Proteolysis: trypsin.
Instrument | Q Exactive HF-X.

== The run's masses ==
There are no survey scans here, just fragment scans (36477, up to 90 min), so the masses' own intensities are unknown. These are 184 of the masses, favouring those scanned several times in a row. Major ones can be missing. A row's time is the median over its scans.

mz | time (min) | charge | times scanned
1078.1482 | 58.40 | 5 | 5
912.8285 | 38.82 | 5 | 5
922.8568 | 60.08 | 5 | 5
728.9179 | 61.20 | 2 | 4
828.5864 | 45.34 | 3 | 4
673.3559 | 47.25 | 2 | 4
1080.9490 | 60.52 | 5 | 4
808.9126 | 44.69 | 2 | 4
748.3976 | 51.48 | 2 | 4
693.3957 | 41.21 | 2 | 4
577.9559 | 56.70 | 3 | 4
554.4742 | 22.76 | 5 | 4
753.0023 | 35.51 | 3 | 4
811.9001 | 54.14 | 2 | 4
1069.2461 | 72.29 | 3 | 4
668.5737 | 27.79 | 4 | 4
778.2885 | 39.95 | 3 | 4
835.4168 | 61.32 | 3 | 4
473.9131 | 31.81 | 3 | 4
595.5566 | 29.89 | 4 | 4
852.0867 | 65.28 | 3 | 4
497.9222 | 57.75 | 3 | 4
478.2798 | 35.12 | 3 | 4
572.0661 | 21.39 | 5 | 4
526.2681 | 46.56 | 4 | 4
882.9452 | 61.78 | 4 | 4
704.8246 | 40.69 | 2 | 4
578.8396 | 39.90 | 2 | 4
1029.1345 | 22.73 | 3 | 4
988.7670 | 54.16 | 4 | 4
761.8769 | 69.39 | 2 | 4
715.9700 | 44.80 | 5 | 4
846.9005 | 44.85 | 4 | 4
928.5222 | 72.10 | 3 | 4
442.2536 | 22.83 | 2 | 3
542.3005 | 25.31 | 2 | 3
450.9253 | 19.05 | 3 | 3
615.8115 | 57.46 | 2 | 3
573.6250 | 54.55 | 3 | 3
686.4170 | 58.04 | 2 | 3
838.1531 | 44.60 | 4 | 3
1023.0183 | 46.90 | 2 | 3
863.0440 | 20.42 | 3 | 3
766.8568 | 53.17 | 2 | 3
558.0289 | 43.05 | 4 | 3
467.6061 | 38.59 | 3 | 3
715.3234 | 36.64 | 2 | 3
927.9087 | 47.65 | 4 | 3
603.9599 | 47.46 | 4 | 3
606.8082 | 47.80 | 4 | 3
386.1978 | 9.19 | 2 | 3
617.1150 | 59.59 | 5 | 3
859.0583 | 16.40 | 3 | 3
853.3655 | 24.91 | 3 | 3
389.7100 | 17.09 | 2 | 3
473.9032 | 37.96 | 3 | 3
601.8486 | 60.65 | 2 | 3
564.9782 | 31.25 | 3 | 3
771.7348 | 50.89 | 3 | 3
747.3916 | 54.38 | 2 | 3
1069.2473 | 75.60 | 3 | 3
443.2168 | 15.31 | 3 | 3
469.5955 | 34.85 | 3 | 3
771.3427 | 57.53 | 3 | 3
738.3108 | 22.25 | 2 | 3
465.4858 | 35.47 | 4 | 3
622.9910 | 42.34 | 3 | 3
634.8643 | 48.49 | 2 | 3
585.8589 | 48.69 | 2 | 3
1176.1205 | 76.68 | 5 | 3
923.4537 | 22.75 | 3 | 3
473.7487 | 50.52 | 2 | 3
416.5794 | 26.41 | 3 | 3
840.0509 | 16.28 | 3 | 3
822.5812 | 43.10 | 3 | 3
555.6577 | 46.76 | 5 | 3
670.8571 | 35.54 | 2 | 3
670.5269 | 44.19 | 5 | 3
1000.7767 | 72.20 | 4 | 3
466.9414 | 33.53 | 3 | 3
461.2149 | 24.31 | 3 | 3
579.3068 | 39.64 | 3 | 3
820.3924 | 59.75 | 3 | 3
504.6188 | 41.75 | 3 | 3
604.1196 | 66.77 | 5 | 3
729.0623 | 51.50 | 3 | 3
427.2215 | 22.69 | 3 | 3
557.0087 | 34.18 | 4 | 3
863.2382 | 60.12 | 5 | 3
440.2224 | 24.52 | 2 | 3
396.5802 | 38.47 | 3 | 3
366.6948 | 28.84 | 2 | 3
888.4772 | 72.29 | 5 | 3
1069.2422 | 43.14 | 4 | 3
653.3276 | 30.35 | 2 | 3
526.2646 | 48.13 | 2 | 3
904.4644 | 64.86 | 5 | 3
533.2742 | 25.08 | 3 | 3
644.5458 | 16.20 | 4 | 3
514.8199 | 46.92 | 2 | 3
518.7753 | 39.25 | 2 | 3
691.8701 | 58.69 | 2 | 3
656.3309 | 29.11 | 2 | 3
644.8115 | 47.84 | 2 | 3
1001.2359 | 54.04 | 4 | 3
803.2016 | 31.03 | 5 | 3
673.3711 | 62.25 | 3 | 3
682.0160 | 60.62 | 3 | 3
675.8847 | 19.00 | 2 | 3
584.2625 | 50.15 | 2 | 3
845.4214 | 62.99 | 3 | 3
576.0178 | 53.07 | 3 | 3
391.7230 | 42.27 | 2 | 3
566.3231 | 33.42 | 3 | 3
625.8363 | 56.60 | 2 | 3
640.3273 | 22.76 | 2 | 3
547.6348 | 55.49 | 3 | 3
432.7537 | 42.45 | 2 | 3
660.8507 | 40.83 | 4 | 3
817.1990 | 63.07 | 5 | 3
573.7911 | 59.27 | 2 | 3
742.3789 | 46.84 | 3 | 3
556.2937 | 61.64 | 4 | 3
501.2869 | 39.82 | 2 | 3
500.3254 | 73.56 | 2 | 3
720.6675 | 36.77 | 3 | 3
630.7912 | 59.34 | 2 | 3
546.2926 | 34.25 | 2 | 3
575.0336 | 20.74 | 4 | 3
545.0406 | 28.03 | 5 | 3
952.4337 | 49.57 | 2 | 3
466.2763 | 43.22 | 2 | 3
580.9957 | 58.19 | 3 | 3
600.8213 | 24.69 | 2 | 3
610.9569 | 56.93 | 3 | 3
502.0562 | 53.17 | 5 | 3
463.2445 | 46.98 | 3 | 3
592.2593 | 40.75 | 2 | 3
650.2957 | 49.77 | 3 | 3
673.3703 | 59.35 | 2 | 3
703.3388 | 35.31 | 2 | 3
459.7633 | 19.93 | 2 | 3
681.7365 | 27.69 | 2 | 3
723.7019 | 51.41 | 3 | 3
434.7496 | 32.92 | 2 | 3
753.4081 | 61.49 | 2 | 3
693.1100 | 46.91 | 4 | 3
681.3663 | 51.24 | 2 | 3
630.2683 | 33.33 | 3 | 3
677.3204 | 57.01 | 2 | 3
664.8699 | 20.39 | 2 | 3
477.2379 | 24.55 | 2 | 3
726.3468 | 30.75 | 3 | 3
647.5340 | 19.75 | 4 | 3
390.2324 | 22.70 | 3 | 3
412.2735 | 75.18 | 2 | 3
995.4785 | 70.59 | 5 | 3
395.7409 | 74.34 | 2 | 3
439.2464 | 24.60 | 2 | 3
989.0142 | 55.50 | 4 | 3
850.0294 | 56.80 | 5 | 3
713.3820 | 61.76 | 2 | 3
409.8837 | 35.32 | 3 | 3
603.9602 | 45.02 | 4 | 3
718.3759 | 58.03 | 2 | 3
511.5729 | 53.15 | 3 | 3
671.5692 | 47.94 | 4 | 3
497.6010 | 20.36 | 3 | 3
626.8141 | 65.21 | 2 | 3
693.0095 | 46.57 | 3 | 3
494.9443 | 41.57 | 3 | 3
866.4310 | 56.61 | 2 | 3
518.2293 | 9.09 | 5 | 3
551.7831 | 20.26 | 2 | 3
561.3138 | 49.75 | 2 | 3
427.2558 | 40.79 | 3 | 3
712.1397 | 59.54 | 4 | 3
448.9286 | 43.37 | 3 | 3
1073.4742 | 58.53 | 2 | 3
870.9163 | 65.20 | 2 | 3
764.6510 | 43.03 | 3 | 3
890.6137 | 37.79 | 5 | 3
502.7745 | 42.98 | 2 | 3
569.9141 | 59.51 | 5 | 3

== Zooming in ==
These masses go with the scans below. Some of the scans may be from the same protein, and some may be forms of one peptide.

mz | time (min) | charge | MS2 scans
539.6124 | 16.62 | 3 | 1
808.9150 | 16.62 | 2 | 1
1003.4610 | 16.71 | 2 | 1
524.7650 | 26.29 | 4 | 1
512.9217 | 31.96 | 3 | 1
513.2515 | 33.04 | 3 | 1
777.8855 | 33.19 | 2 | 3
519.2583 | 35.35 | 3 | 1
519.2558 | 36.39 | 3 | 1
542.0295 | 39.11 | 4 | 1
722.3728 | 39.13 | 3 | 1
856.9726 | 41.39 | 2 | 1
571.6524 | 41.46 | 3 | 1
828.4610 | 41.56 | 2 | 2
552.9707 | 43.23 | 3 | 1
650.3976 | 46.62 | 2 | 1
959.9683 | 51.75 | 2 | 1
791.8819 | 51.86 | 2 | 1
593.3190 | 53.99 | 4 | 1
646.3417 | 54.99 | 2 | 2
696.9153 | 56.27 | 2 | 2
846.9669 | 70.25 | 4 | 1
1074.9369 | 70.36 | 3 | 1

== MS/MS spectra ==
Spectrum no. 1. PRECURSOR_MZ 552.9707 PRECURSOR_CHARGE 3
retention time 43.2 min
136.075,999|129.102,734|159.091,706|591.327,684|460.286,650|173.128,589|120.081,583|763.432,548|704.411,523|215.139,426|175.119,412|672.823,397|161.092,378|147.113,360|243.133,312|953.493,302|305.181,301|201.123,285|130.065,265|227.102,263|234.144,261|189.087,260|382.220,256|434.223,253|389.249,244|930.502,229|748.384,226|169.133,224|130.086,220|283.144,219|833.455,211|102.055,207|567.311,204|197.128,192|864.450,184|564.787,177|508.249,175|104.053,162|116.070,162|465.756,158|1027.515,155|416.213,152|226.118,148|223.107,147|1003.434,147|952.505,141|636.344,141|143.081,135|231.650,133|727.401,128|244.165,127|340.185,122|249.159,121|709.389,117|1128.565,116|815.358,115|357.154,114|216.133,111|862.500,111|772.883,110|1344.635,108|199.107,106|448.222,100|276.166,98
Best candidate: KAPQ[Deamidated]LTSPELMALTR
ID confidence: fair, 80%
Marked peaks: 102.055 [imm. E] | 104.053 [imm. M] | 175.119 [y1] | 276.166 [y2] | 340.185 [int. PQ[Deamidated]L] | 389.249 [y3] | 460.286 [y4] | 465.756 [y8²⁺] | 591.327 [y5] | 704.411 [y6] | 709.389 [b7-H2O] | 727.401 [b7] | 833.455 [y7] | 930.502 [y8] | 953.493 [b9]

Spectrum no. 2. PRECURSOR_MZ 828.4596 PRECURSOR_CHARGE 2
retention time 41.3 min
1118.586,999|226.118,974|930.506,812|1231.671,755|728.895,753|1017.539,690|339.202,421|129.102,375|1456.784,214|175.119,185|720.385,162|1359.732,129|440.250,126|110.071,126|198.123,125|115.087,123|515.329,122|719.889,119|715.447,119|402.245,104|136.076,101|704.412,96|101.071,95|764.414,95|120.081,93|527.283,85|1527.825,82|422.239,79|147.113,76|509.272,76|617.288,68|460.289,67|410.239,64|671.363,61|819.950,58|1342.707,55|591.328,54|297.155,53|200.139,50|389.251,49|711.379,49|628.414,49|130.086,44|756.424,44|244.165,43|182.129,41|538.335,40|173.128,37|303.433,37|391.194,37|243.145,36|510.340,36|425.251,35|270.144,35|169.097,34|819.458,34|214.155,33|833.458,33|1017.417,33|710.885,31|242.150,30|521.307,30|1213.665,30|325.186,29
Best candidate: KAPQLTSPELMALTR
ID confidence: firm, 99%
Marked peaks: 101.071 [imm. Q] | 169.097 [int. AP] | 175.119 [y1] | 182.129 [b2-H2O] | 198.123 [int. PQ-CO] | 200.139 [b2] | 214.155 [int. QL-CO] | 226.118 [int. PQ] | 242.150 [int. QL] | 297.155 [int. APQ] | 339.202 [int. PQL] | 389.251 [y3] | 410.239 [int. APQL] | 425.251 [b4] | 440.250 [int. PQLT] | 460.289 [y4] | 509.272 [y9²⁺] | 510.340 [a5] | 521.307 [b5-NH3] | 527.283 [int. PQLTS] | 538.335 [b5] | 591.328 [y5] | 671.363 [y12-H2O²⁺] | 704.412 [y6] | 719.889 [y13-H2O²⁺] | 720.385 [y13-NH3²⁺] | 728.895 [y13²⁺] | 764.414 [y14²⁺] | 819.458 [parent-H2O²⁺] | 819.950 [parent-NH3²⁺] | 833.458 [y7] | 930.506 [y8] | 1017.539 [y9] | 1118.586 [y10] | 1213.665 [y11-H2O] | 1231.671 [y11] | 1342.707 [y12-NH3] | 1359.732 [y12] | 1456.784 [y13] | 1527.825 [y14]

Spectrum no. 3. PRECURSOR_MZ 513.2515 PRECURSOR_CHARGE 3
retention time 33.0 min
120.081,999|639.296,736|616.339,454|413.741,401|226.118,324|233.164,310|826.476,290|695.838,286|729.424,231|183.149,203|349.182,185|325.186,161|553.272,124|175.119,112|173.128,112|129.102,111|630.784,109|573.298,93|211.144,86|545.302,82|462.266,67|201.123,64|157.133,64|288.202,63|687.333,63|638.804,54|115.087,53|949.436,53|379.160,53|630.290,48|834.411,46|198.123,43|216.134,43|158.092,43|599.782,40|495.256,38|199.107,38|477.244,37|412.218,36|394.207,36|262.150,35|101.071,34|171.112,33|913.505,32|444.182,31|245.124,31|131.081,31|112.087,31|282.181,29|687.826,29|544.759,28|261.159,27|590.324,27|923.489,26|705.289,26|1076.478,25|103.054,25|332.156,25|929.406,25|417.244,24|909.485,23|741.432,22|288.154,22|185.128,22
Best candidate: FLGDRDFN[Ammonia-loss]QLSSR
ID confidence: fair, 70%
Marked peaks: 101.071 [imm. Q] | 112.087 [imm. R-NH3] | 120.081 [imm. F] | 158.092 [y1-NH3] | 171.112 [int. LG] | 173.128 [int. LS-CO] | 175.119 [y1] | 201.123 [int. LS] | 233.164 [a2] | 245.124 [y2-NH3] | 261.159 [b2] | 262.150 [y2] | 288.154 [int. LSS] | 332.156 [y3-NH3] | 349.182 [y3] | 444.182 [int. GDRD] | 462.266 [y4] | 544.759 [y9-NH3²⁺] | 553.272 [y9²⁺] | 573.298 [y5-NH3] | 590.324 [y5] | 630.290 [b11-NH3²⁺] | 630.784 [y11-NH3²⁺] | 638.804 [b11²⁺] | 639.296 [y11²⁺] | 695.838 [y12²⁺] | 834.411 [y7] | 949.436 [y8] | 1076.478 [b9]

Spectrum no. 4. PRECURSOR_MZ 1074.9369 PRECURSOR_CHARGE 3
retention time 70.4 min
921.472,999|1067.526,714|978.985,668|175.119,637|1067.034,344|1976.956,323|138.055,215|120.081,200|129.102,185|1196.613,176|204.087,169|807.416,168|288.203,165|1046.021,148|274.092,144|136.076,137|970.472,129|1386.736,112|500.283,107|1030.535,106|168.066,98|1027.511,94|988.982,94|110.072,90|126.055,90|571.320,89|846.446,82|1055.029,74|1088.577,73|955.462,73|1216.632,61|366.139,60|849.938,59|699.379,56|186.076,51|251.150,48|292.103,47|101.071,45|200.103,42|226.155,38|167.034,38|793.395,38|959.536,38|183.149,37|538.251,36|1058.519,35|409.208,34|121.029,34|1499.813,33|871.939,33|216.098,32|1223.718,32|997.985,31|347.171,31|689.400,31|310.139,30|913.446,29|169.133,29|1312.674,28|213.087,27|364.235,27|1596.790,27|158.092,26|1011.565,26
Best candidate: LHLKYQLDLVATLSQLGLQELFQAPDLR
ID confidence: firm, 99%
Marked peaks: 101.071 [imm. Q] | 110.072 [imm. H] | 120.081 [imm. F] | 136.076 [imm. Y] | 158.092 [y1-NH3] | 175.119 [y1] | 251.150 [b2] | 288.203 [y2] | 347.171 [int. FQA] | 364.235 [b3] | 500.283 [y4] | 571.320 [y5] | 689.400 [b12-H2O²⁺] | 699.379 [y6] | 846.446 [y7] | 959.536 [y8] | 1011.565 [b8] | 1088.577 [y9] | 1216.632 [y10] | 1223.718 [b10] | 1386.736 [y12] | 1499.813 [y13]

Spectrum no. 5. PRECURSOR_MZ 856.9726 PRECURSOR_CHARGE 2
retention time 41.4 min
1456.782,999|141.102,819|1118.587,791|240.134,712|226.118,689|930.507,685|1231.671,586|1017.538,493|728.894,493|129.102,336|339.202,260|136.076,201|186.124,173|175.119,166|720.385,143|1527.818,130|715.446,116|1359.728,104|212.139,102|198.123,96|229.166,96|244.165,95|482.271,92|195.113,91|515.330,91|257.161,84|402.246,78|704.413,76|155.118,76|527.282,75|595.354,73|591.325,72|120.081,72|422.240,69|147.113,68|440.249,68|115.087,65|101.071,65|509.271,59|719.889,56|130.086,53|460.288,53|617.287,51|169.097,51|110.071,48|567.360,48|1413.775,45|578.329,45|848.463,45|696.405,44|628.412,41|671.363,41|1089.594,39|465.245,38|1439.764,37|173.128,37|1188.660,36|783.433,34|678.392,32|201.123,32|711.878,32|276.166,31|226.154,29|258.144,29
Compared with scan 2, this peptide measures about 57.03 Da heavier. The peaks in common include scan 2's y9, y9²⁺, y10, y11, y12, y13, y13²⁺ and y14. Shifted by that mass: that scan's b2 to 257.161, b4 to 482.271, b5 to 595.354.
Best candidate: K[Carbamidomethyl]APQLTSPELMALTR
ID confidence: fair, 75%
Other contenders: [Carbamidomethyl]-KAPQLTSPELMALTR (speculative, 15%)
Marked peaks (top candidate): 101.071 [imm. Q] | 141.102 [int. AP-CO] | 169.097 [int. AP] | 175.119 [y1] | 198.123 [int. PQ-CO] | 226.118 [int. PQ] | 229.166 [a2] | 240.134 [b2-NH3] | 257.161 [b2] | 276.166 [y2] | 339.202 [int. PQL] | 440.249 [int. PQLT] | 460.288 [y4] | 465.245 [b4-NH3] | 482.271 [b4] | 509.271 [y9²⁺] | 527.282 [int. PQLTS] | 567.360 [a5] | 578.329 [b5-NH3] | 591.325 [y5] | 595.354 [b5] | 671.363 [y12-H2O²⁺] | 678.392 [b6-H2O] | 696.405 [b6] | 704.413 [y6] | 719.889 [y13-H2O²⁺] | 720.385 [y13-NH3²⁺] | 728.894 [y13²⁺] | 783.433 [b7] | 848.463 [parent-NH3²⁺] | 930.507 [y8] | 1017.538 [y9] | 1118.587 [y10] | 1231.671 [y11] | 1359.728 [y12] | 1439.764 [y13-NH3] | 1456.782 [y13] | 1527.818 [y14]

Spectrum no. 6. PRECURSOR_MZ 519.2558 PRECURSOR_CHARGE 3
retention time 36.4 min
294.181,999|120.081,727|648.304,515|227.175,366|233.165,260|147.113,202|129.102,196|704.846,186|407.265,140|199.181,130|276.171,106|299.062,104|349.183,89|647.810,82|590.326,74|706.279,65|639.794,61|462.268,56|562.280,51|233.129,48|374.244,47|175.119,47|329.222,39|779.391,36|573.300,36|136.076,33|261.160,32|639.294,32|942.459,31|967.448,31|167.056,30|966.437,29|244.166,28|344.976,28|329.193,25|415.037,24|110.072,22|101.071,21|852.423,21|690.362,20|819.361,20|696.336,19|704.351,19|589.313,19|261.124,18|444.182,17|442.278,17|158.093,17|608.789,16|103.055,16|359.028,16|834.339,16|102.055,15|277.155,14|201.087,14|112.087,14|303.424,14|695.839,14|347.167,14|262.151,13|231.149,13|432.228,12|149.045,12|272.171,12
Best candidate: FLGDRDFN[Deamidated]QLSSR
ID confidence: firm, 98%
Marked peaks: 101.071 [imm. Q] | 112.087 [imm. R-NH3] | 120.081 [imm. F] | 158.093 [y1-NH3] | 175.119 [y1] | 233.165 [a2] | 261.160 [b2] | 262.151 [y2] | 349.183 [y3] | 444.182 [int. GDRD] | 462.268 [y4] | 562.280 [y9²⁺] | 573.300 [y5-NH3] | 589.313 [b5] | 590.326 [y5] | 639.294 [b11-NH3²⁺] | 639.794 [y11-NH3²⁺] | 647.810 [b11²⁺] | 648.304 [y11²⁺] | 695.839 [y12-H2O²⁺] | 696.336 [y12-NH3²⁺] | 704.846 [y12²⁺] | 852.423 [y7] | 966.437 [b8] | 967.448 [y8]

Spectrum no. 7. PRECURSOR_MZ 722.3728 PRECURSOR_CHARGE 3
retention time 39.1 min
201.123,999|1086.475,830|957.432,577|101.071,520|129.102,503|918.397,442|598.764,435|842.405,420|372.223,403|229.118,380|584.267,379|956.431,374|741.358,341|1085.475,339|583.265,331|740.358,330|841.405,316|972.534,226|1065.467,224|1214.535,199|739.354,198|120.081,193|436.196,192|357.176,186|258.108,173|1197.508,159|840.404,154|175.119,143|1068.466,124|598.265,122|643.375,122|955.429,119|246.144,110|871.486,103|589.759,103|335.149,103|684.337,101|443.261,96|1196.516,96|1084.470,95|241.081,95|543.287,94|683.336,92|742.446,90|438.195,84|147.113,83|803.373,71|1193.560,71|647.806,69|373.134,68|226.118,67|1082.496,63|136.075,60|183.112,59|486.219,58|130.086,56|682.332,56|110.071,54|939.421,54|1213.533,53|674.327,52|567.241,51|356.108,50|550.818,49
Best candidate: SRALDMEDFKTEVSIAPGAK
ID confidence: good, 90%
Marked peaks: 120.081 [imm. F] | 129.102 [y1-H2O] | 130.086 [y1-NH3] | 147.113 [y1] | 201.123 [y2-NH3] | 226.118 [int. APG] | 372.223 [y4] | 443.261 [y5] | 543.287 [b5] | 550.818 [y11²⁺] | 643.375 [y7] | 647.806 [b11²⁺] | 674.327 [b6] | 742.446 [y8] | 803.373 [b7] | 871.486 [y9] | 918.397 [b8] | 972.534 [y10] | 1065.467 [b9] | 1193.560 [b10]
Looks chimeric with: DLQEDTGVFTC[Carbamidomethyl]R, charge 2, m/z 720.83; its peaks: 175.119 [y1] | 229.118 [b2] | 335.149 [y2] | 357.176 [b3] | 436.196 [y3] | 486.219 [b4] | 583.265 [y4] | 682.332 [y5] | 739.354 [y6] | 840.404 [y7] | 955.429 [y8] | 1084.470 [y9]

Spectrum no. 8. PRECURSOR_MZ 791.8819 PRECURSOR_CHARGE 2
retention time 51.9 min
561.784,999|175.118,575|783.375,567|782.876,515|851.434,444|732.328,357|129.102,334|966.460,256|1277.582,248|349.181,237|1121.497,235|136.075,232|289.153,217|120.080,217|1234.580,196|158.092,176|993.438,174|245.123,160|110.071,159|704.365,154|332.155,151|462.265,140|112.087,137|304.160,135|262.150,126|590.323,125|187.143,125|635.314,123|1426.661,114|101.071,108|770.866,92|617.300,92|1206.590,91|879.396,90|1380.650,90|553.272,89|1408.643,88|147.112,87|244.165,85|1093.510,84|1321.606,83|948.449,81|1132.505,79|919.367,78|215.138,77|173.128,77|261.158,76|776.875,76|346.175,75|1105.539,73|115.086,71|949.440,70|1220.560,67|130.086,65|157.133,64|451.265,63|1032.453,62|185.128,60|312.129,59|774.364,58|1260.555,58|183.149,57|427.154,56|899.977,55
Compared with scan 6, the neutral mass is about 27.00 Da heavier. Shared peaks include scan 6's y1, y2, y3, y4 and y5. Moved by the same mass: scan 6's b8 to 993.438.
Best candidate: [Formyl]-FLGDRDFNQLSSR
ID confidence: good, 85%
Marked peaks: 101.071 [imm. Q] | 112.087 [imm. R-NH3] | 120.080 [imm. F] | 158.092 [y1-NH3] | 175.118 [y1] | 245.123 [y2-NH3] | 261.158 [a2] | 262.150 [y2] | 289.153 [b2] | 332.155 [y3-NH3] | 346.175 [b3] | 349.181 [y3] | 462.265 [y4] | 553.272 [y9-NH3²⁺] | 561.784 [y9²⁺] | 590.323 [y5] | 617.300 [b5] | 704.365 [y6] | 732.328 [b6] | 782.876 [parent-H2O²⁺] | 783.375 [parent-NH3²⁺] | 851.434 [y7] | 879.396 [b7] | 948.449 [y8-H2O] | 949.440 [y8-NH3] | 966.460 [y8] | 993.438 [b8] | 1105.539 [y9-NH3] | 1121.497 [b9] | 1206.590 [a10] | 1220.560 [y10-NH3] | 1234.580 [b10] | 1277.582 [y11-NH3] | 1321.606 [b11] | 1380.650 [a12] | 1408.643 [b12]

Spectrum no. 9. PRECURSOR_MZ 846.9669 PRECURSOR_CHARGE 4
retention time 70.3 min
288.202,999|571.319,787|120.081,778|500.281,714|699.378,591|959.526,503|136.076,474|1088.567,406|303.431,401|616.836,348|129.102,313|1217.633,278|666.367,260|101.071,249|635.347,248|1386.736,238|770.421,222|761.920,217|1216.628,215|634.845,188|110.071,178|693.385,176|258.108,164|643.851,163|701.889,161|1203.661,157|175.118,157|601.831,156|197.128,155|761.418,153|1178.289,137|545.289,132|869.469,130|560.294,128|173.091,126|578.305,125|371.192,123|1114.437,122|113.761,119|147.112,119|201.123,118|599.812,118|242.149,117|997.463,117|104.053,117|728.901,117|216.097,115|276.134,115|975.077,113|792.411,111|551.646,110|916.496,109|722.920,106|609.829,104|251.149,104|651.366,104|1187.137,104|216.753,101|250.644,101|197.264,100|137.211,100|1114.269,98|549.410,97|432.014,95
Best candidate: LHLK[Hex]YQLDLVATLSQLGLQELFQAPDLR
ID confidence: speculative, 35%
Marked peaks: 101.071 [imm. Q] | 110.071 [imm. H] | 120.081 [imm. F] | 136.076 [imm. Y] | 173.091 [int. AT] | 175.118 [y1] | 201.123 [int. LS] | 216.097 [int. SQ] | 242.149 [int. QL] | 250.644 [y4²⁺] | 251.149 [b2] | 258.108 [int. QE] | 276.134 [int. FQ] | 288.202 [y2] | 371.192 [int. LQE] | 500.281 [y4] | 571.319 [y5] | 578.305 [b8-H2O²⁺] | 599.812 [y10-H2O²⁺] | 634.845 [b9-H2O²⁺] | 635.347 [b9-H2O²⁺ iso1] | 643.851 [b9²⁺] | 693.385 [b10²⁺] | 699.378 [y6] | 728.901 [b11²⁺] | 770.421 [b12-H2O²⁺] | 959.526 [y8] | 1088.567 [y9] | 1216.628 [y10] | 1217.633 [y10 iso1] | 1386.736 [y12]

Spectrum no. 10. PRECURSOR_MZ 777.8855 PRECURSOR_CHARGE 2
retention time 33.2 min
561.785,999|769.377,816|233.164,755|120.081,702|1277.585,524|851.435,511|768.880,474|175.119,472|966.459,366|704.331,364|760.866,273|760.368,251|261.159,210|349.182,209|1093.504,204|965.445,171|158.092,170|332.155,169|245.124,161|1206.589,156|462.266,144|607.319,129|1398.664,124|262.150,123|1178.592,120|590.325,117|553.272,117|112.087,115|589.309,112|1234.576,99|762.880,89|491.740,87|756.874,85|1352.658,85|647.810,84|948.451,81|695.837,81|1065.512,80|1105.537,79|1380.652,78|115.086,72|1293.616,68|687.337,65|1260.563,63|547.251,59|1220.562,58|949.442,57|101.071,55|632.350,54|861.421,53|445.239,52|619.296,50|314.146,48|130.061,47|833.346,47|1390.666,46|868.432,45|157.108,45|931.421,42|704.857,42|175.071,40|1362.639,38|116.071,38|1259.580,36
Against scan 6, the neutral mass is about 0.99 Da lighter. Shared peaks include scan 6's b2, b5, y1, y2, y3, y4 and y5. Moved by the same mass, divided by the ion's charge: scan 6's b8 to 965.445, y7 to 851.435, y8 to 966.459, y9²⁺ to 561.785, y11²⁺ to 647.810.
Best candidate: FLGDRDFNQLSSR
ID confidence: firm, 99%
Marked peaks: 101.071 [imm. Q] | 112.087 [imm. R-NH3] | 120.081 [imm. F] | 157.108 [y1-H2O] | 158.092 [y1-NH3] | 175.071 [int. SS] | 175.119 [y1] | 233.164 [a2] | 245.124 [y2-NH3] | 261.159 [b2] | 262.150 [y2] | 332.155 [y3-NH3] | 349.182 [y3] | 445.239 [y4-NH3] | 462.266 [y4] | 547.251 [b9²⁺] | 553.272 [y9-NH3²⁺] | 561.785 [y9²⁺] | 589.309 [b5] | 590.325 [y5] | 619.296 [y10²⁺] | 647.810 [y11²⁺] | 687.337 [y6-NH3] | 695.837 [y12-NH3²⁺] | 704.331 [b6] | 768.880 [parent-H2O²⁺] | 769.377 [parent-NH3²⁺] | 851.435 [y7] | 948.451 [y8-H2O] | 949.442 [y8-NH3] | 965.445 [b8] | 966.459 [y8] | 1065.512 [a9] | 1093.504 [b9] | 1105.537 [y9-NH3] | 1178.592 [a10] | 1206.589 [b10] | 1220.562 [y10-NH3] | 1277.585 [y11-NH3] | 1293.616 [b11] | 1352.658 [a12] | 1362.639 [b12-H2O] | 1380.652 [b12] | 1390.666 [y12-NH3]

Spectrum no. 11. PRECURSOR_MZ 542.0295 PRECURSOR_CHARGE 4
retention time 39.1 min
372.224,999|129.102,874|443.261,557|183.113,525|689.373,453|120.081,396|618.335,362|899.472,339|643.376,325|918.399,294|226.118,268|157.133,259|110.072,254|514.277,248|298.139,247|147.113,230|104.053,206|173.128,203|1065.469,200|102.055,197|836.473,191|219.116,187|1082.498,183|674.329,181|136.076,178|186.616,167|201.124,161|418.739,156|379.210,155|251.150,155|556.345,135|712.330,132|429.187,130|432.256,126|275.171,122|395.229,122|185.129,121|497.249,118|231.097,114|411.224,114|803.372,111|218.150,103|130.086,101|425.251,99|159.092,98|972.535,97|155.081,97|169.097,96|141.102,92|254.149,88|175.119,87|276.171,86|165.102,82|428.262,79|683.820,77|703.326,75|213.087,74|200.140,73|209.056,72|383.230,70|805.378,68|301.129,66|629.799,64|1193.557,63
Same neutral mass as scan 7, at another charge and at about the same time. Recurring here: that scan's b8, b9, b10, y1, y4, y5, y7 and y10.
Best candidate: SRALDMEDFKTEVSIAPGAK
ID confidence: firm, 99%
Marked peaks: 102.055 [imm. E] | 104.053 [imm. M] | 120.081 [imm. F] | 129.102 [y1-H2O] | 130.086 [y1-NH3] | 147.113 [y1] | 186.616 [y4²⁺] | 200.140 [y2-H2O] | 201.124 [y2-NH3] | 218.150 [y2] | 226.118 [int. APG] | 275.171 [y3] | 372.224 [y4] | 428.262 [b4] | 443.261 [y5] | 556.345 [y6] | 643.376 [y7] | 674.329 [b6] | 703.326 [b12-H2O²⁺] | 712.330 [b12²⁺] | 803.372 [b7] | 805.378 [b14²⁺] | 918.399 [b8] | 972.535 [y10] | 1065.469 [b9] | 1193.557 [b10]

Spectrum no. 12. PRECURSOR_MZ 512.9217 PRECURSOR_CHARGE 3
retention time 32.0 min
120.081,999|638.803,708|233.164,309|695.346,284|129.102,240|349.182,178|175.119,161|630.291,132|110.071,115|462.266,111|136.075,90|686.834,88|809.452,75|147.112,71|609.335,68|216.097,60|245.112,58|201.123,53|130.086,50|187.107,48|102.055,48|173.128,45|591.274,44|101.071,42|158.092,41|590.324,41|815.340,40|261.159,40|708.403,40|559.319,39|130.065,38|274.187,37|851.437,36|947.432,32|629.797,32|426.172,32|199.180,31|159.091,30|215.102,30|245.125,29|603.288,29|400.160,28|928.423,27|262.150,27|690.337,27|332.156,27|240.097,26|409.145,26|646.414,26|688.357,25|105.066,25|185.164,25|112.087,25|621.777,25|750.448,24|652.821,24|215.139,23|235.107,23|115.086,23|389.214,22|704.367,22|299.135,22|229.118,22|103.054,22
Best candidate: FLGD[Dehydrated]RDFNQLSSR
ID confidence: tentative, 45%
Other contenders: FLGDRD[Dehydrated]FNQLSSR (tentative, 45%)
Marked peaks (top candidate): 101.071 [imm. Q] | 112.087 [imm. R-NH3] | 120.081 [imm. F] | 158.092 [y1-NH3] | 173.128 [int. LS-CO] | 175.119 [y1] | 201.123 [int. LS] | 233.164 [a2] | 245.125 [y2-NH3] | 261.159 [b2] | 262.150 [y2] | 332.156 [y3-NH3] | 349.182 [y3] | 426.172 [int. GD[Dehydrated]RD] | 462.266 [y4] | 590.324 [y5] | 629.797 [b11-NH3²⁺] | 630.291 [y11-NH3²⁺] | 638.803 [y11²⁺] | 686.834 [y12-NH3²⁺] | 695.346 [y12²⁺] | 704.367 [y6] | 851.437 [y7] | 947.432 [b8]

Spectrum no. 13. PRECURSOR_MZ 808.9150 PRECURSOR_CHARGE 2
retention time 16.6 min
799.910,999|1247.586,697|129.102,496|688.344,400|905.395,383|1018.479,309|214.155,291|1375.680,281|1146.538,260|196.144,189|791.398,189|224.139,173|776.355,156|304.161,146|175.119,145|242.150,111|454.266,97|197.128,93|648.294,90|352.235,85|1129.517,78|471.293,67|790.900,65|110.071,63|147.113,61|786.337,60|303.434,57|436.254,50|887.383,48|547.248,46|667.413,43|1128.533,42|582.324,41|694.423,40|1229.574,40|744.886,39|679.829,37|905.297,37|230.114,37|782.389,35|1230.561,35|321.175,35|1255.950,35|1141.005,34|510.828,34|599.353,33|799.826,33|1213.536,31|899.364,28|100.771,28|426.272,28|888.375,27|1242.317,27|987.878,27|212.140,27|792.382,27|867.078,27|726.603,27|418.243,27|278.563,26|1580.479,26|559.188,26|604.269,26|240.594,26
Best candidate: QIKTQIEQTNEER
ID confidence: firm, 99%
Marked peaks: 175.119 [y1] | 214.155 [a2] | 224.139 [b2-H2O] | 230.114 [int. TQ] | 242.150 [b2] | 304.161 [y2] | 352.235 [b3-H2O] | 454.266 [b4-NH3] | 471.293 [b4] | 547.248 [y4] | 582.324 [b5-NH3] | 599.353 [b5] | 648.294 [y5] | 679.829 [y11-NH3²⁺] | 688.344 [y11²⁺] | 694.423 [b6-H2O] | 744.886 [y12²⁺] | 776.355 [y6] | 799.910 [parent-H2O²⁺] | 887.383 [y7-H2O] | 888.375 [y7-NH3] | 905.395 [y7] | 1018.479 [y8] | 1128.533 [y9-H2O] | 1129.517 [y9-NH3] | 1146.538 [y9] | 1229.574 [y10-H2O] | 1230.561 [y10-NH3] | 1247.586 [y10] | 1375.680 [y11]

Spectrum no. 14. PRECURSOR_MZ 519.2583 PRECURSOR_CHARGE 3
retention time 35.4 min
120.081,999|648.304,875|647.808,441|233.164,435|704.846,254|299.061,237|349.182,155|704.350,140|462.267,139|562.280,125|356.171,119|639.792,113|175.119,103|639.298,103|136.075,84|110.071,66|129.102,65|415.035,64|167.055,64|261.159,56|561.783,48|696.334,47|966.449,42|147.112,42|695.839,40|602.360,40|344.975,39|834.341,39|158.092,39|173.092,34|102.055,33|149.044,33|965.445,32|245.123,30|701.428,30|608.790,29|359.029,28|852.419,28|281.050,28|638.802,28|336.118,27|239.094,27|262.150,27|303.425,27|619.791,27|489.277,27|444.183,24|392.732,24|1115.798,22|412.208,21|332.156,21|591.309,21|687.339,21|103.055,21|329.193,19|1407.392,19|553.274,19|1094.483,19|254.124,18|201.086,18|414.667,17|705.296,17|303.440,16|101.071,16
The same precursor as scan 6. A modification may sit on another residue here, which would move the fragments between the two sites. Shared peaks include scan 6's y1, y2, y3, y4, y7, y9²⁺, y11²⁺ and y12²⁺.
Best candidate: FLGDRDFNQ[Deamidated]LSSR
ID confidence: good, 90%
Marked peaks: 120.081 [imm. F] | 158.092 [y1-NH3] | 175.119 [y1] | 233.164 [a2] | 245.123 [y2-NH3] | 261.159 [b2] | 262.150 [y2] | 332.156 [y3-NH3] | 349.182 [y3] | 444.183 [int. GDRD] | 462.267 [y4] | 553.274 [y9-H2O²⁺] | 562.280 [y9²⁺] | 591.309 [y5] | 619.791 [y10²⁺] | 638.802 [b11-H2O²⁺] | 639.298 [b11-NH3²⁺] | 639.792 [y11-NH3²⁺] | 647.808 [b11²⁺] | 648.304 [y11²⁺] | 687.339 [y6-H2O] | 695.839 [y12-H2O²⁺] | 696.334 [y12-NH3²⁺] | 704.846 [y12²⁺] | 852.419 [y7] | 965.445 [b8] | 1094.483 [b9]

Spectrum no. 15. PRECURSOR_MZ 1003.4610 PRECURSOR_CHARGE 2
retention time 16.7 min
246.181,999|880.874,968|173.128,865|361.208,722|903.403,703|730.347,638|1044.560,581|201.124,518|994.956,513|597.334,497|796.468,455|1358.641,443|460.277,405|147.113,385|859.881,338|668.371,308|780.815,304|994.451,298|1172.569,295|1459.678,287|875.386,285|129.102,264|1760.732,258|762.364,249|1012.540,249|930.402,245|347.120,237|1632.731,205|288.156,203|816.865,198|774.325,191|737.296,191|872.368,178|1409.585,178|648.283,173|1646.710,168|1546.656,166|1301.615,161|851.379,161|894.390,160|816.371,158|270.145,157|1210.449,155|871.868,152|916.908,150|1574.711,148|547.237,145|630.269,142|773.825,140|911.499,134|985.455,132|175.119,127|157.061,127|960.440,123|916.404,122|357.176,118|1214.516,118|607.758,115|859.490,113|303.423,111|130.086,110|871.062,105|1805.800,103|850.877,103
Best candidate: SLSSGDTGEC[Carbamidomethyl]TDKAHVDVK
ID confidence: firm, 99%
Marked peaks: 129.102 [y1-H2O] | 130.086 [y1-NH3] | 147.113 [y1] | 173.128 [a2] | 201.124 [b2] | 246.181 [y2] | 270.145 [b3-H2O] | 288.156 [b3] | 347.120 [int. SSGD] | 357.176 [b4-H2O] | 361.208 [y3] | 460.277 [y4] | 547.237 [b6] | 597.334 [y5] | 630.269 [b7-H2O] | 648.283 [b7] | 668.371 [y6] | 730.347 [y13²⁺] | 773.825 [b15²⁺] | 774.325 [b15²⁺ iso1] | 796.468 [y7] | 816.371 [y15²⁺] | 850.877 [y16-H2O²⁺] | 851.379 [y16-NH3²⁺] | 859.881 [y16²⁺] | 871.868 [b17-H2O²⁺] | 872.368 [b17-NH3²⁺] | 880.874 [b17²⁺] | 894.390 [y17-H2O²⁺] | 903.403 [y17²⁺] | 911.499 [y8] | 930.402 [b18²⁺] | 994.451 [parent-H2O²⁺] | 994.956 [parent-NH3²⁺] | 1012.540 [y9] | 1172.569 [y10] | 1210.449 [b12] | 1301.615 [y11] | 1358.641 [y12] | 1409.585 [b14] | 1459.678 [y13] | 1546.656 [b15] | 1574.711 [y14] | 1760.732 [b17] | 1805.800 [y17]

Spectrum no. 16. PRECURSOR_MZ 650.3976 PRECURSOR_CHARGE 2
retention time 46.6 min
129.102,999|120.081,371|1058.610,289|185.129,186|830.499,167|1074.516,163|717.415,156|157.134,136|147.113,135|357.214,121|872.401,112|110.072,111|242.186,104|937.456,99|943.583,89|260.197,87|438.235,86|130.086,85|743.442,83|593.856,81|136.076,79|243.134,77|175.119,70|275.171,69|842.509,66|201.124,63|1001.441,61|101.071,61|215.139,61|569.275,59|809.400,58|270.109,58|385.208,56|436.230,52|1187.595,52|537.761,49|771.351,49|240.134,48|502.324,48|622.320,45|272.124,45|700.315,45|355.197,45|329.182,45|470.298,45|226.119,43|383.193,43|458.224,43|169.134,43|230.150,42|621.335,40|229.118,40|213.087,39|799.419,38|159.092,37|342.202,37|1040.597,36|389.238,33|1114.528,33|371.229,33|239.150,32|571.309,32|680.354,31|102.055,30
Best candidate: LKDILSQLEIK
ID confidence: firm, 99%
Marked peaks: 101.071 [imm. Q] | 102.055 [imm. E] | 129.102 [y1-H2O] | 130.086 [y1-NH3] | 147.113 [y1] | 242.186 [b2] | 260.197 [y2] | 329.182 [int. LSQ] | 342.202 [int. DIL] | 357.214 [b3] | 371.229 [y3-H2O] | 389.238 [y3] | 458.224 [int. SQLE] | 470.298 [b4] | 502.324 [y4] | 593.856 [y10²⁺] | 717.415 [y6] | 830.499 [y7] | 943.583 [y8] | 1040.597 [b9] | 1058.610 [y9]
Looks chimeric with: LALETAMMYGAK, charge 2, m/z 649.83; its peaks: 185.129 [b2] | 275.171 [y3] | 438.235 [y4] | 569.275 [y5] | 700.315 [y6] | 771.351 [y7] | 872.401 [y8] | 1001.441 [y9] | 1114.528 [y10]

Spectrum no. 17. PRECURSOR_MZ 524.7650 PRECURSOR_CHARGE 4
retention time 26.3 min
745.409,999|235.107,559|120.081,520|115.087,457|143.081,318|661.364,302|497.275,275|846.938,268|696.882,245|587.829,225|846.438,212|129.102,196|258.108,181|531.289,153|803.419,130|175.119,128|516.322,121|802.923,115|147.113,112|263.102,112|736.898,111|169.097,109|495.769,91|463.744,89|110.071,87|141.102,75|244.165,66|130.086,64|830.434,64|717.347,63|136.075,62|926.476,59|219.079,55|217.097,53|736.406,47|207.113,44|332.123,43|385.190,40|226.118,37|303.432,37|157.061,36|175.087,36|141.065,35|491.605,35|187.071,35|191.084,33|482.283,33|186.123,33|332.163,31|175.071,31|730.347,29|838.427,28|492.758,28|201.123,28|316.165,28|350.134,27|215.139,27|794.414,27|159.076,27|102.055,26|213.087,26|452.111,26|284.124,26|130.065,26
Best candidate: AADFSDPAFLAHTNRHVAR
ID confidence: firm, 99%
Marked peaks: 110.071 [imm. H] | 115.087 [a2] | 120.081 [imm. F] | 141.102 [int. PA-CO] | 143.081 [b2] | 159.076 [int. AD-CO] | 169.097 [int. PA] | 175.119 [y1] | 187.071 [int. AD] | 207.113 [int. FS-CO] | 213.087 [int. DP] | 217.097 [int. FS-H2O] | 235.107 [int. FS] | 258.108 [b3] | 263.102 [int. DF] | 284.124 [int. DPA] | 316.165 [int. PAF] | 332.123 [int. DFS-H2O] | 350.134 [int. DFS] | 482.283 [y4] | 495.769 [y8²⁺] | 497.275 [y13³⁺] | 531.289 [y9²⁺] | 587.829 [y10²⁺] | 661.364 [y11²⁺] | 696.882 [y12²⁺] | 736.406 [y13-H2O²⁺] | 736.898 [y13-NH3²⁺] | 745.409 [y13²⁺] | 794.414 [y14-NH3²⁺] | 802.923 [y14²⁺] | 803.419 [y14²⁺ iso1] | 846.438 [y15²⁺] | 846.938 [y15²⁺ iso1]

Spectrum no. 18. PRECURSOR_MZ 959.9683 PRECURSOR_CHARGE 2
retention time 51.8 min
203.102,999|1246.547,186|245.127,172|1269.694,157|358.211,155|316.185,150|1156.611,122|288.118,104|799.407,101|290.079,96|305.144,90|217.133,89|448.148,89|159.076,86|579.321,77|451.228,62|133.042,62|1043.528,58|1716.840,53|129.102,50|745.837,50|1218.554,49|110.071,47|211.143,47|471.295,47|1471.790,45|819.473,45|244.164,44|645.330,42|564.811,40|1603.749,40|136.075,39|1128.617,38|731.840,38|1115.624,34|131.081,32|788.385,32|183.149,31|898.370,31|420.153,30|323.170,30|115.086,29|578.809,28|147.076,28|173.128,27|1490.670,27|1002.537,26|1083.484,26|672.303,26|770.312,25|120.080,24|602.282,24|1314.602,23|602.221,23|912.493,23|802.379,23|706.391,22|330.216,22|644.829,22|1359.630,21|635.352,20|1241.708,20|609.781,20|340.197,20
Best candidate: SAEC[Carbamidomethyl]PGPAQKGYPFILPS
ID confidence: firm, 99%
Marked peaks: 120.080 [imm. F] | 131.081 [a2] | 133.042 [imm. C(cam)] | 136.075 [imm. Y] | 159.076 [b2] | 183.149 [int. LP-CO] | 203.102 [y2] | 211.143 [int. LP] | 217.133 [int. PF-CO] | 245.127 [int. PF] | 288.118 [b3] | 290.079 [int. EC[Carbamidomethyl]] | 316.185 [y3] | 323.170 [int. PGPA] | 358.211 [int. PFI] | 420.153 [a4] | 448.148 [b4] | 451.228 [int. PGPAQ] | 471.295 [int. PFIL] | 579.321 [int. PGPAQK] | 602.221 [b6] | 645.330 [int. PAQKGY] | 672.303 [b13²⁺] | 745.837 [b14²⁺] | 770.312 [b8] | 802.379 [b15²⁺] | 898.370 [b9] | 1083.484 [b11] | 1218.554 [a12] | 1246.547 [b12] | 1471.790 [y14] | 1490.670 [b14] | 1603.749 [b15] | 1716.840 [b16]

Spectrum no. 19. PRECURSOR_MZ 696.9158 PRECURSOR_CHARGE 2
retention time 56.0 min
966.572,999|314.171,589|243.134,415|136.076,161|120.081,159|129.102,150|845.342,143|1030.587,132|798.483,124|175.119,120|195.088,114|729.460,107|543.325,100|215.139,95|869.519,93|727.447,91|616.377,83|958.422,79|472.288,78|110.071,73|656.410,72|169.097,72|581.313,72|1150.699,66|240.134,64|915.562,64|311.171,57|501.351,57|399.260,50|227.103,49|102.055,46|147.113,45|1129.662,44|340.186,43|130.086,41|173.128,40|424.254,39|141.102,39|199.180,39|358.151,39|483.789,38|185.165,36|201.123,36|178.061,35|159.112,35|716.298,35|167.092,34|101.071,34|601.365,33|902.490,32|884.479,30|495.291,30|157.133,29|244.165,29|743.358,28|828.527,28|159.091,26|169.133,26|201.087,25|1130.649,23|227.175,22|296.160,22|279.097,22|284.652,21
Best candidate: LEALPAAALAPLSR
ID confidence: firm, 99%
Marked peaks: 102.055 [imm. E] | 141.102 [int. PA-CO] | 169.097 [int. PA] | 173.128 [int. LS-CO] | 175.119 [y1] | 201.087 [int. EA] | 201.123 [int. LS] | 215.139 [a2] | 240.134 [int. PAA] | 243.134 [b2] | 296.160 [b3-H2O] | 311.171 [int. PAAA] | 314.171 [b3] | 424.254 [int. PAAAL] | 472.288 [y4] | 483.789 [y10²⁺] | 495.291 [int. PAAALA] | 543.325 [y5] | 656.410 [y6] | 727.447 [y7] | 798.483 [y8] | 869.519 [y9] | 966.572 [y10] | 1150.699 [y12]
Looks chimeric with: GHYTEGAELVDSVLDVVRK, charge 3, m/z 696.37; its peaks: 147.113 [y1] | 195.088 [b2] | 358.151 [b3] | 501.351 [y4] | 616.377 [y5] | 716.298 [b7] | 729.460 [y6] | 828.527 [y7] | 845.342 [b8] | 915.562 [y8] | 958.422 [b9] | 1030.587 [y9] | 1129.662 [y10]

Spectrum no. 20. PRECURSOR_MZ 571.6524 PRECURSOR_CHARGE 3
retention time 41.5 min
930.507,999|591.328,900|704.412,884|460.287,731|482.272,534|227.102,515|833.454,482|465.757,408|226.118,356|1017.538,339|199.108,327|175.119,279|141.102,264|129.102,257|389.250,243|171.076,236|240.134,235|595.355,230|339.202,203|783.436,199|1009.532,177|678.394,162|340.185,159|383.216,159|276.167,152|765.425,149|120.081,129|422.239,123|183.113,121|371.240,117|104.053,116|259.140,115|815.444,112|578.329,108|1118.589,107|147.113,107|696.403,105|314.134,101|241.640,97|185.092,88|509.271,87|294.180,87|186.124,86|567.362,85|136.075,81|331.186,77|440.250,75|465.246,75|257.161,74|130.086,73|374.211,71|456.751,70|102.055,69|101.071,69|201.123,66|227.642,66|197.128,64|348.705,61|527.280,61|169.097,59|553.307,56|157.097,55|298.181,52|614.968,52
Best candidate: K[Carbamidomethyl]APQLTSPELMALTR
ID confidence: tentative, 40%
Other contenders: [Carbamidomethyl]-KAPQLTSPELMALTR (speculative, 35%)
Marked peaks (top candidate): 101.071 [imm. Q] | 102.055 [imm. E] | 104.053 [imm. M] | 120.081 [b2-H2O²⁺] | 157.097 [int. SP-CO] | 169.097 [b3-NH3²⁺] | 175.119 [y1] | 185.092 [int. SP] | 186.124 [y3-H2O²⁺] | 199.108 [int. PE-CO] | 226.118 [int. PQ] | 227.102 [int. PE] | 240.134 [b2-NH3] | 241.640 [b4²⁺] | 257.161 [b2] | 259.140 [y2-NH3] | 276.167 [y2] | 298.181 [b5²⁺] | 314.134 [int. SPE] | 339.202 [int. PQL] | 340.185 [int. PEL] | 348.705 [b6²⁺] | 371.240 [y3-H2O] | 383.216 [b7-H2O²⁺] | 389.250 [y3] | 440.250 [int. PQLT] | 456.751 [y8-H2O²⁺] | 460.287 [y4] | 465.246 [b4-NH3] | 465.757 [y8²⁺] | 482.272 [b4] | 509.271 [y9²⁺] | 527.280 [int. PQLTS] | 567.362 [a5] | 578.329 [b5-NH3] | 591.328 [y5] | 595.355 [b5] | 678.394 [b6-H2O] | 696.403 [b6] | 704.412 [y6] | 765.425 [b7-H2O] | 783.436 [b7] | 815.444 [y7-H2O] | 833.454 [y7] | 930.507 [y8] | 1009.532 [b9] | 1017.538 [y9] | 1118.589 [y10]

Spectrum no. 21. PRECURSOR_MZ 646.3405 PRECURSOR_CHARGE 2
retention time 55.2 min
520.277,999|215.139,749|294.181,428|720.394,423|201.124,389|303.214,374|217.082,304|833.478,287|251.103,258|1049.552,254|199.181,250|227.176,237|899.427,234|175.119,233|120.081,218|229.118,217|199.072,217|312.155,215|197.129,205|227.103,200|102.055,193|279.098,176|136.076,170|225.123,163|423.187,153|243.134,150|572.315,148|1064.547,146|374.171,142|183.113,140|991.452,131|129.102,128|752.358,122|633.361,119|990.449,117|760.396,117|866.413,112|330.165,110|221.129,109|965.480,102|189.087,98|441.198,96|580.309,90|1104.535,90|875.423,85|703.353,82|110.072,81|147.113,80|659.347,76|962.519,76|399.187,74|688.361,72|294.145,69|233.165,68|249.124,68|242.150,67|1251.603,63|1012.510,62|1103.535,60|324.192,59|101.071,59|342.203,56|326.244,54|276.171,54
Best candidate: ELSELSLPEFK
ID confidence: firm, 99%
Marked peaks: 102.055 [a1] | 120.081 [imm. F] | 129.102 [y1-H2O] | 147.113 [y1] | 183.113 [int. LS-H2O] | 189.087 [int. SE-CO] | 199.072 [int. SE-H2O] | 201.124 [int. LS] | 215.139 [a2] | 217.082 [int. SE] | 225.123 [b2-H2O] | 227.103 [int. PE] | 243.134 [b2] | 276.171 [y2-H2O] | 294.181 [y2] | 312.155 [b3-H2O] | 330.165 [b3] | 374.171 [int. PEF] | 441.198 [b4-H2O] | 520.277 [y4] | 633.361 [y5] | 720.394 [y6] | 833.478 [y7] | 962.519 [y8] | 1049.552 [y9]
Looks chimeric with: EVLLQTFLDDTSPGDKR, charge 3, m/z 645.33; its peaks: 175.119 [y1] | 229.118 [b2] | 303.214 [y2] | 342.203 [b3] | 572.315 [y5] | 659.347 [y6] | 760.396 [y7] | 875.423 [y8] | 990.449 [y9] | 1103.535 [y10]

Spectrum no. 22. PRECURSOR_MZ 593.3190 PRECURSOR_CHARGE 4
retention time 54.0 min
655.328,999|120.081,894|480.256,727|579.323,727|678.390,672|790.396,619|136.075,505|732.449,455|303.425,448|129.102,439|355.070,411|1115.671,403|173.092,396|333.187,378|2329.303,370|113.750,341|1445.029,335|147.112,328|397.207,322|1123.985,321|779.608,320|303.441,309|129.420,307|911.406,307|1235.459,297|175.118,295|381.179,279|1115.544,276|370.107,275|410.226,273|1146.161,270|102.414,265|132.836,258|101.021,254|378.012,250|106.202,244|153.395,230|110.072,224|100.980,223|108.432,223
Best candidate: FLDRSEHPVIDVNGIVVFGTR
ID confidence: good, 90%
Marked peaks: 110.072 [imm. H] | 120.081 [imm. F] | 175.118 [y1] | 333.187 [y3] | 480.256 [y4] | 579.323 [y5] | 655.328 [b11²⁺] | 678.390 [y6] | 790.396 [b14²⁺]

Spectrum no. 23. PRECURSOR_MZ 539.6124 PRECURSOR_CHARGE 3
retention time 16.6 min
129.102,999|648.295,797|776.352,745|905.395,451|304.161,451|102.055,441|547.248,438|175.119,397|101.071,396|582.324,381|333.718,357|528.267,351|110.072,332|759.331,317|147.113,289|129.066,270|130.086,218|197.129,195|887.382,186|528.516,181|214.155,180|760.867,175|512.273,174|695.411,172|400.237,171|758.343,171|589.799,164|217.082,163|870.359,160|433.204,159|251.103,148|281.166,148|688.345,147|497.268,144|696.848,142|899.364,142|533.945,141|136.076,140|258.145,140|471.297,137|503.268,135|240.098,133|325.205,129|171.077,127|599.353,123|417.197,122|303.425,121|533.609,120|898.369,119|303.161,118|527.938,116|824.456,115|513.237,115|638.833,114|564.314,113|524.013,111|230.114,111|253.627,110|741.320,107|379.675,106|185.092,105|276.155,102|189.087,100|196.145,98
The same neutral mass as scan 13, at another charge and at about the same time. Recurring here: scan 13's b5, y1, y2, y4, y5, y6, y7 and y11²⁺.
Best candidate: QIKTQIEQTNEER
ID confidence: firm, 99%
Marked peaks: 101.071 [a1] | 102.055 [imm. E] | 175.119 [y1] | 214.155 [a2] | 230.114 [int. TQ] | 304.161 [y2] | 379.675 [y6-H2O²⁺] | 433.204 [y3] | 471.297 [b4] | 533.609 [parent-H2O³⁺] | 533.945 [parent-H2O³⁺ iso1] | 547.248 [y4] | 582.324 [b5-NH3] | 599.353 [b5] | 648.295 [y5] | 688.345 [y11²⁺] | 695.411 [b6-NH3] | 758.343 [y6-H2O] | 759.331 [y6-NH3] | 776.352 [y6] | 824.456 [b7-NH3] | 887.382 [y7-H2O] | 905.395 [y7]

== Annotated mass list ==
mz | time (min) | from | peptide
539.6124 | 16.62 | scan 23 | QIKTQIEQTNEER
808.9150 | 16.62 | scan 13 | QIKTQIEQTNEER
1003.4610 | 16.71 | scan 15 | SLSSGDTGEC[Carbamidomethyl]TDKAHVDVK
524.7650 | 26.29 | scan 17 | AADFSDPAFLAHTNRHVAR
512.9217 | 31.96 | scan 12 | FLGD[Dehydrated]RDFNQLSSR (site uncertain)
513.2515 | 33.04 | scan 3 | FLGDRDFN[Ammonia-loss]QLSSR (uncertain)
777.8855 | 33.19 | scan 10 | FLGDRDFNQLSSR
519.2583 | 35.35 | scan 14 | FLGDRDFNQ[Deamidated]LSSR
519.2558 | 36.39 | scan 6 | FLGDRDFN[Deamidated]QLSSR
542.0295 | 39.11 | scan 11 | SRALDMEDFKTEVSIAPGAK
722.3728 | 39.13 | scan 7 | SRALDMEDFKTEVSIAPGAK
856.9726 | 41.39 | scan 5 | K[Carbamidomethyl]APQLTSPELMALTR (site uncertain)
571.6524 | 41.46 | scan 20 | K[Carbamidomethyl]APQLTSPELMALTR (only a guess)
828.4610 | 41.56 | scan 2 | KAPQLTSPELMALTR
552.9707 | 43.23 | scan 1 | KAPQ[Deamidated]LTSPELMALTR (uncertain)
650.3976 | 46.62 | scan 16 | LKDILSQLEIK
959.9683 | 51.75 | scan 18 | SAEC[Carbamidomethyl]PGPAQKGYPFILPS
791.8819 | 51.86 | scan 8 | [Formyl]-FLGDRDFNQLSSR
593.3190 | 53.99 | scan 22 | FLDRSEHPVIDVNGIVVFGTR
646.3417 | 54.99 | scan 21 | ELSELSLPEFK
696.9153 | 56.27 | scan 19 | LEALPAAALAPLSR
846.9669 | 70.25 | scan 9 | LHLK[Hex]YQLDLVATLSQLGLQELFQAPDLR (only a guess)
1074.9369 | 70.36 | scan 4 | LHLKYQLDLVATLSQLGLQELFQAPDLR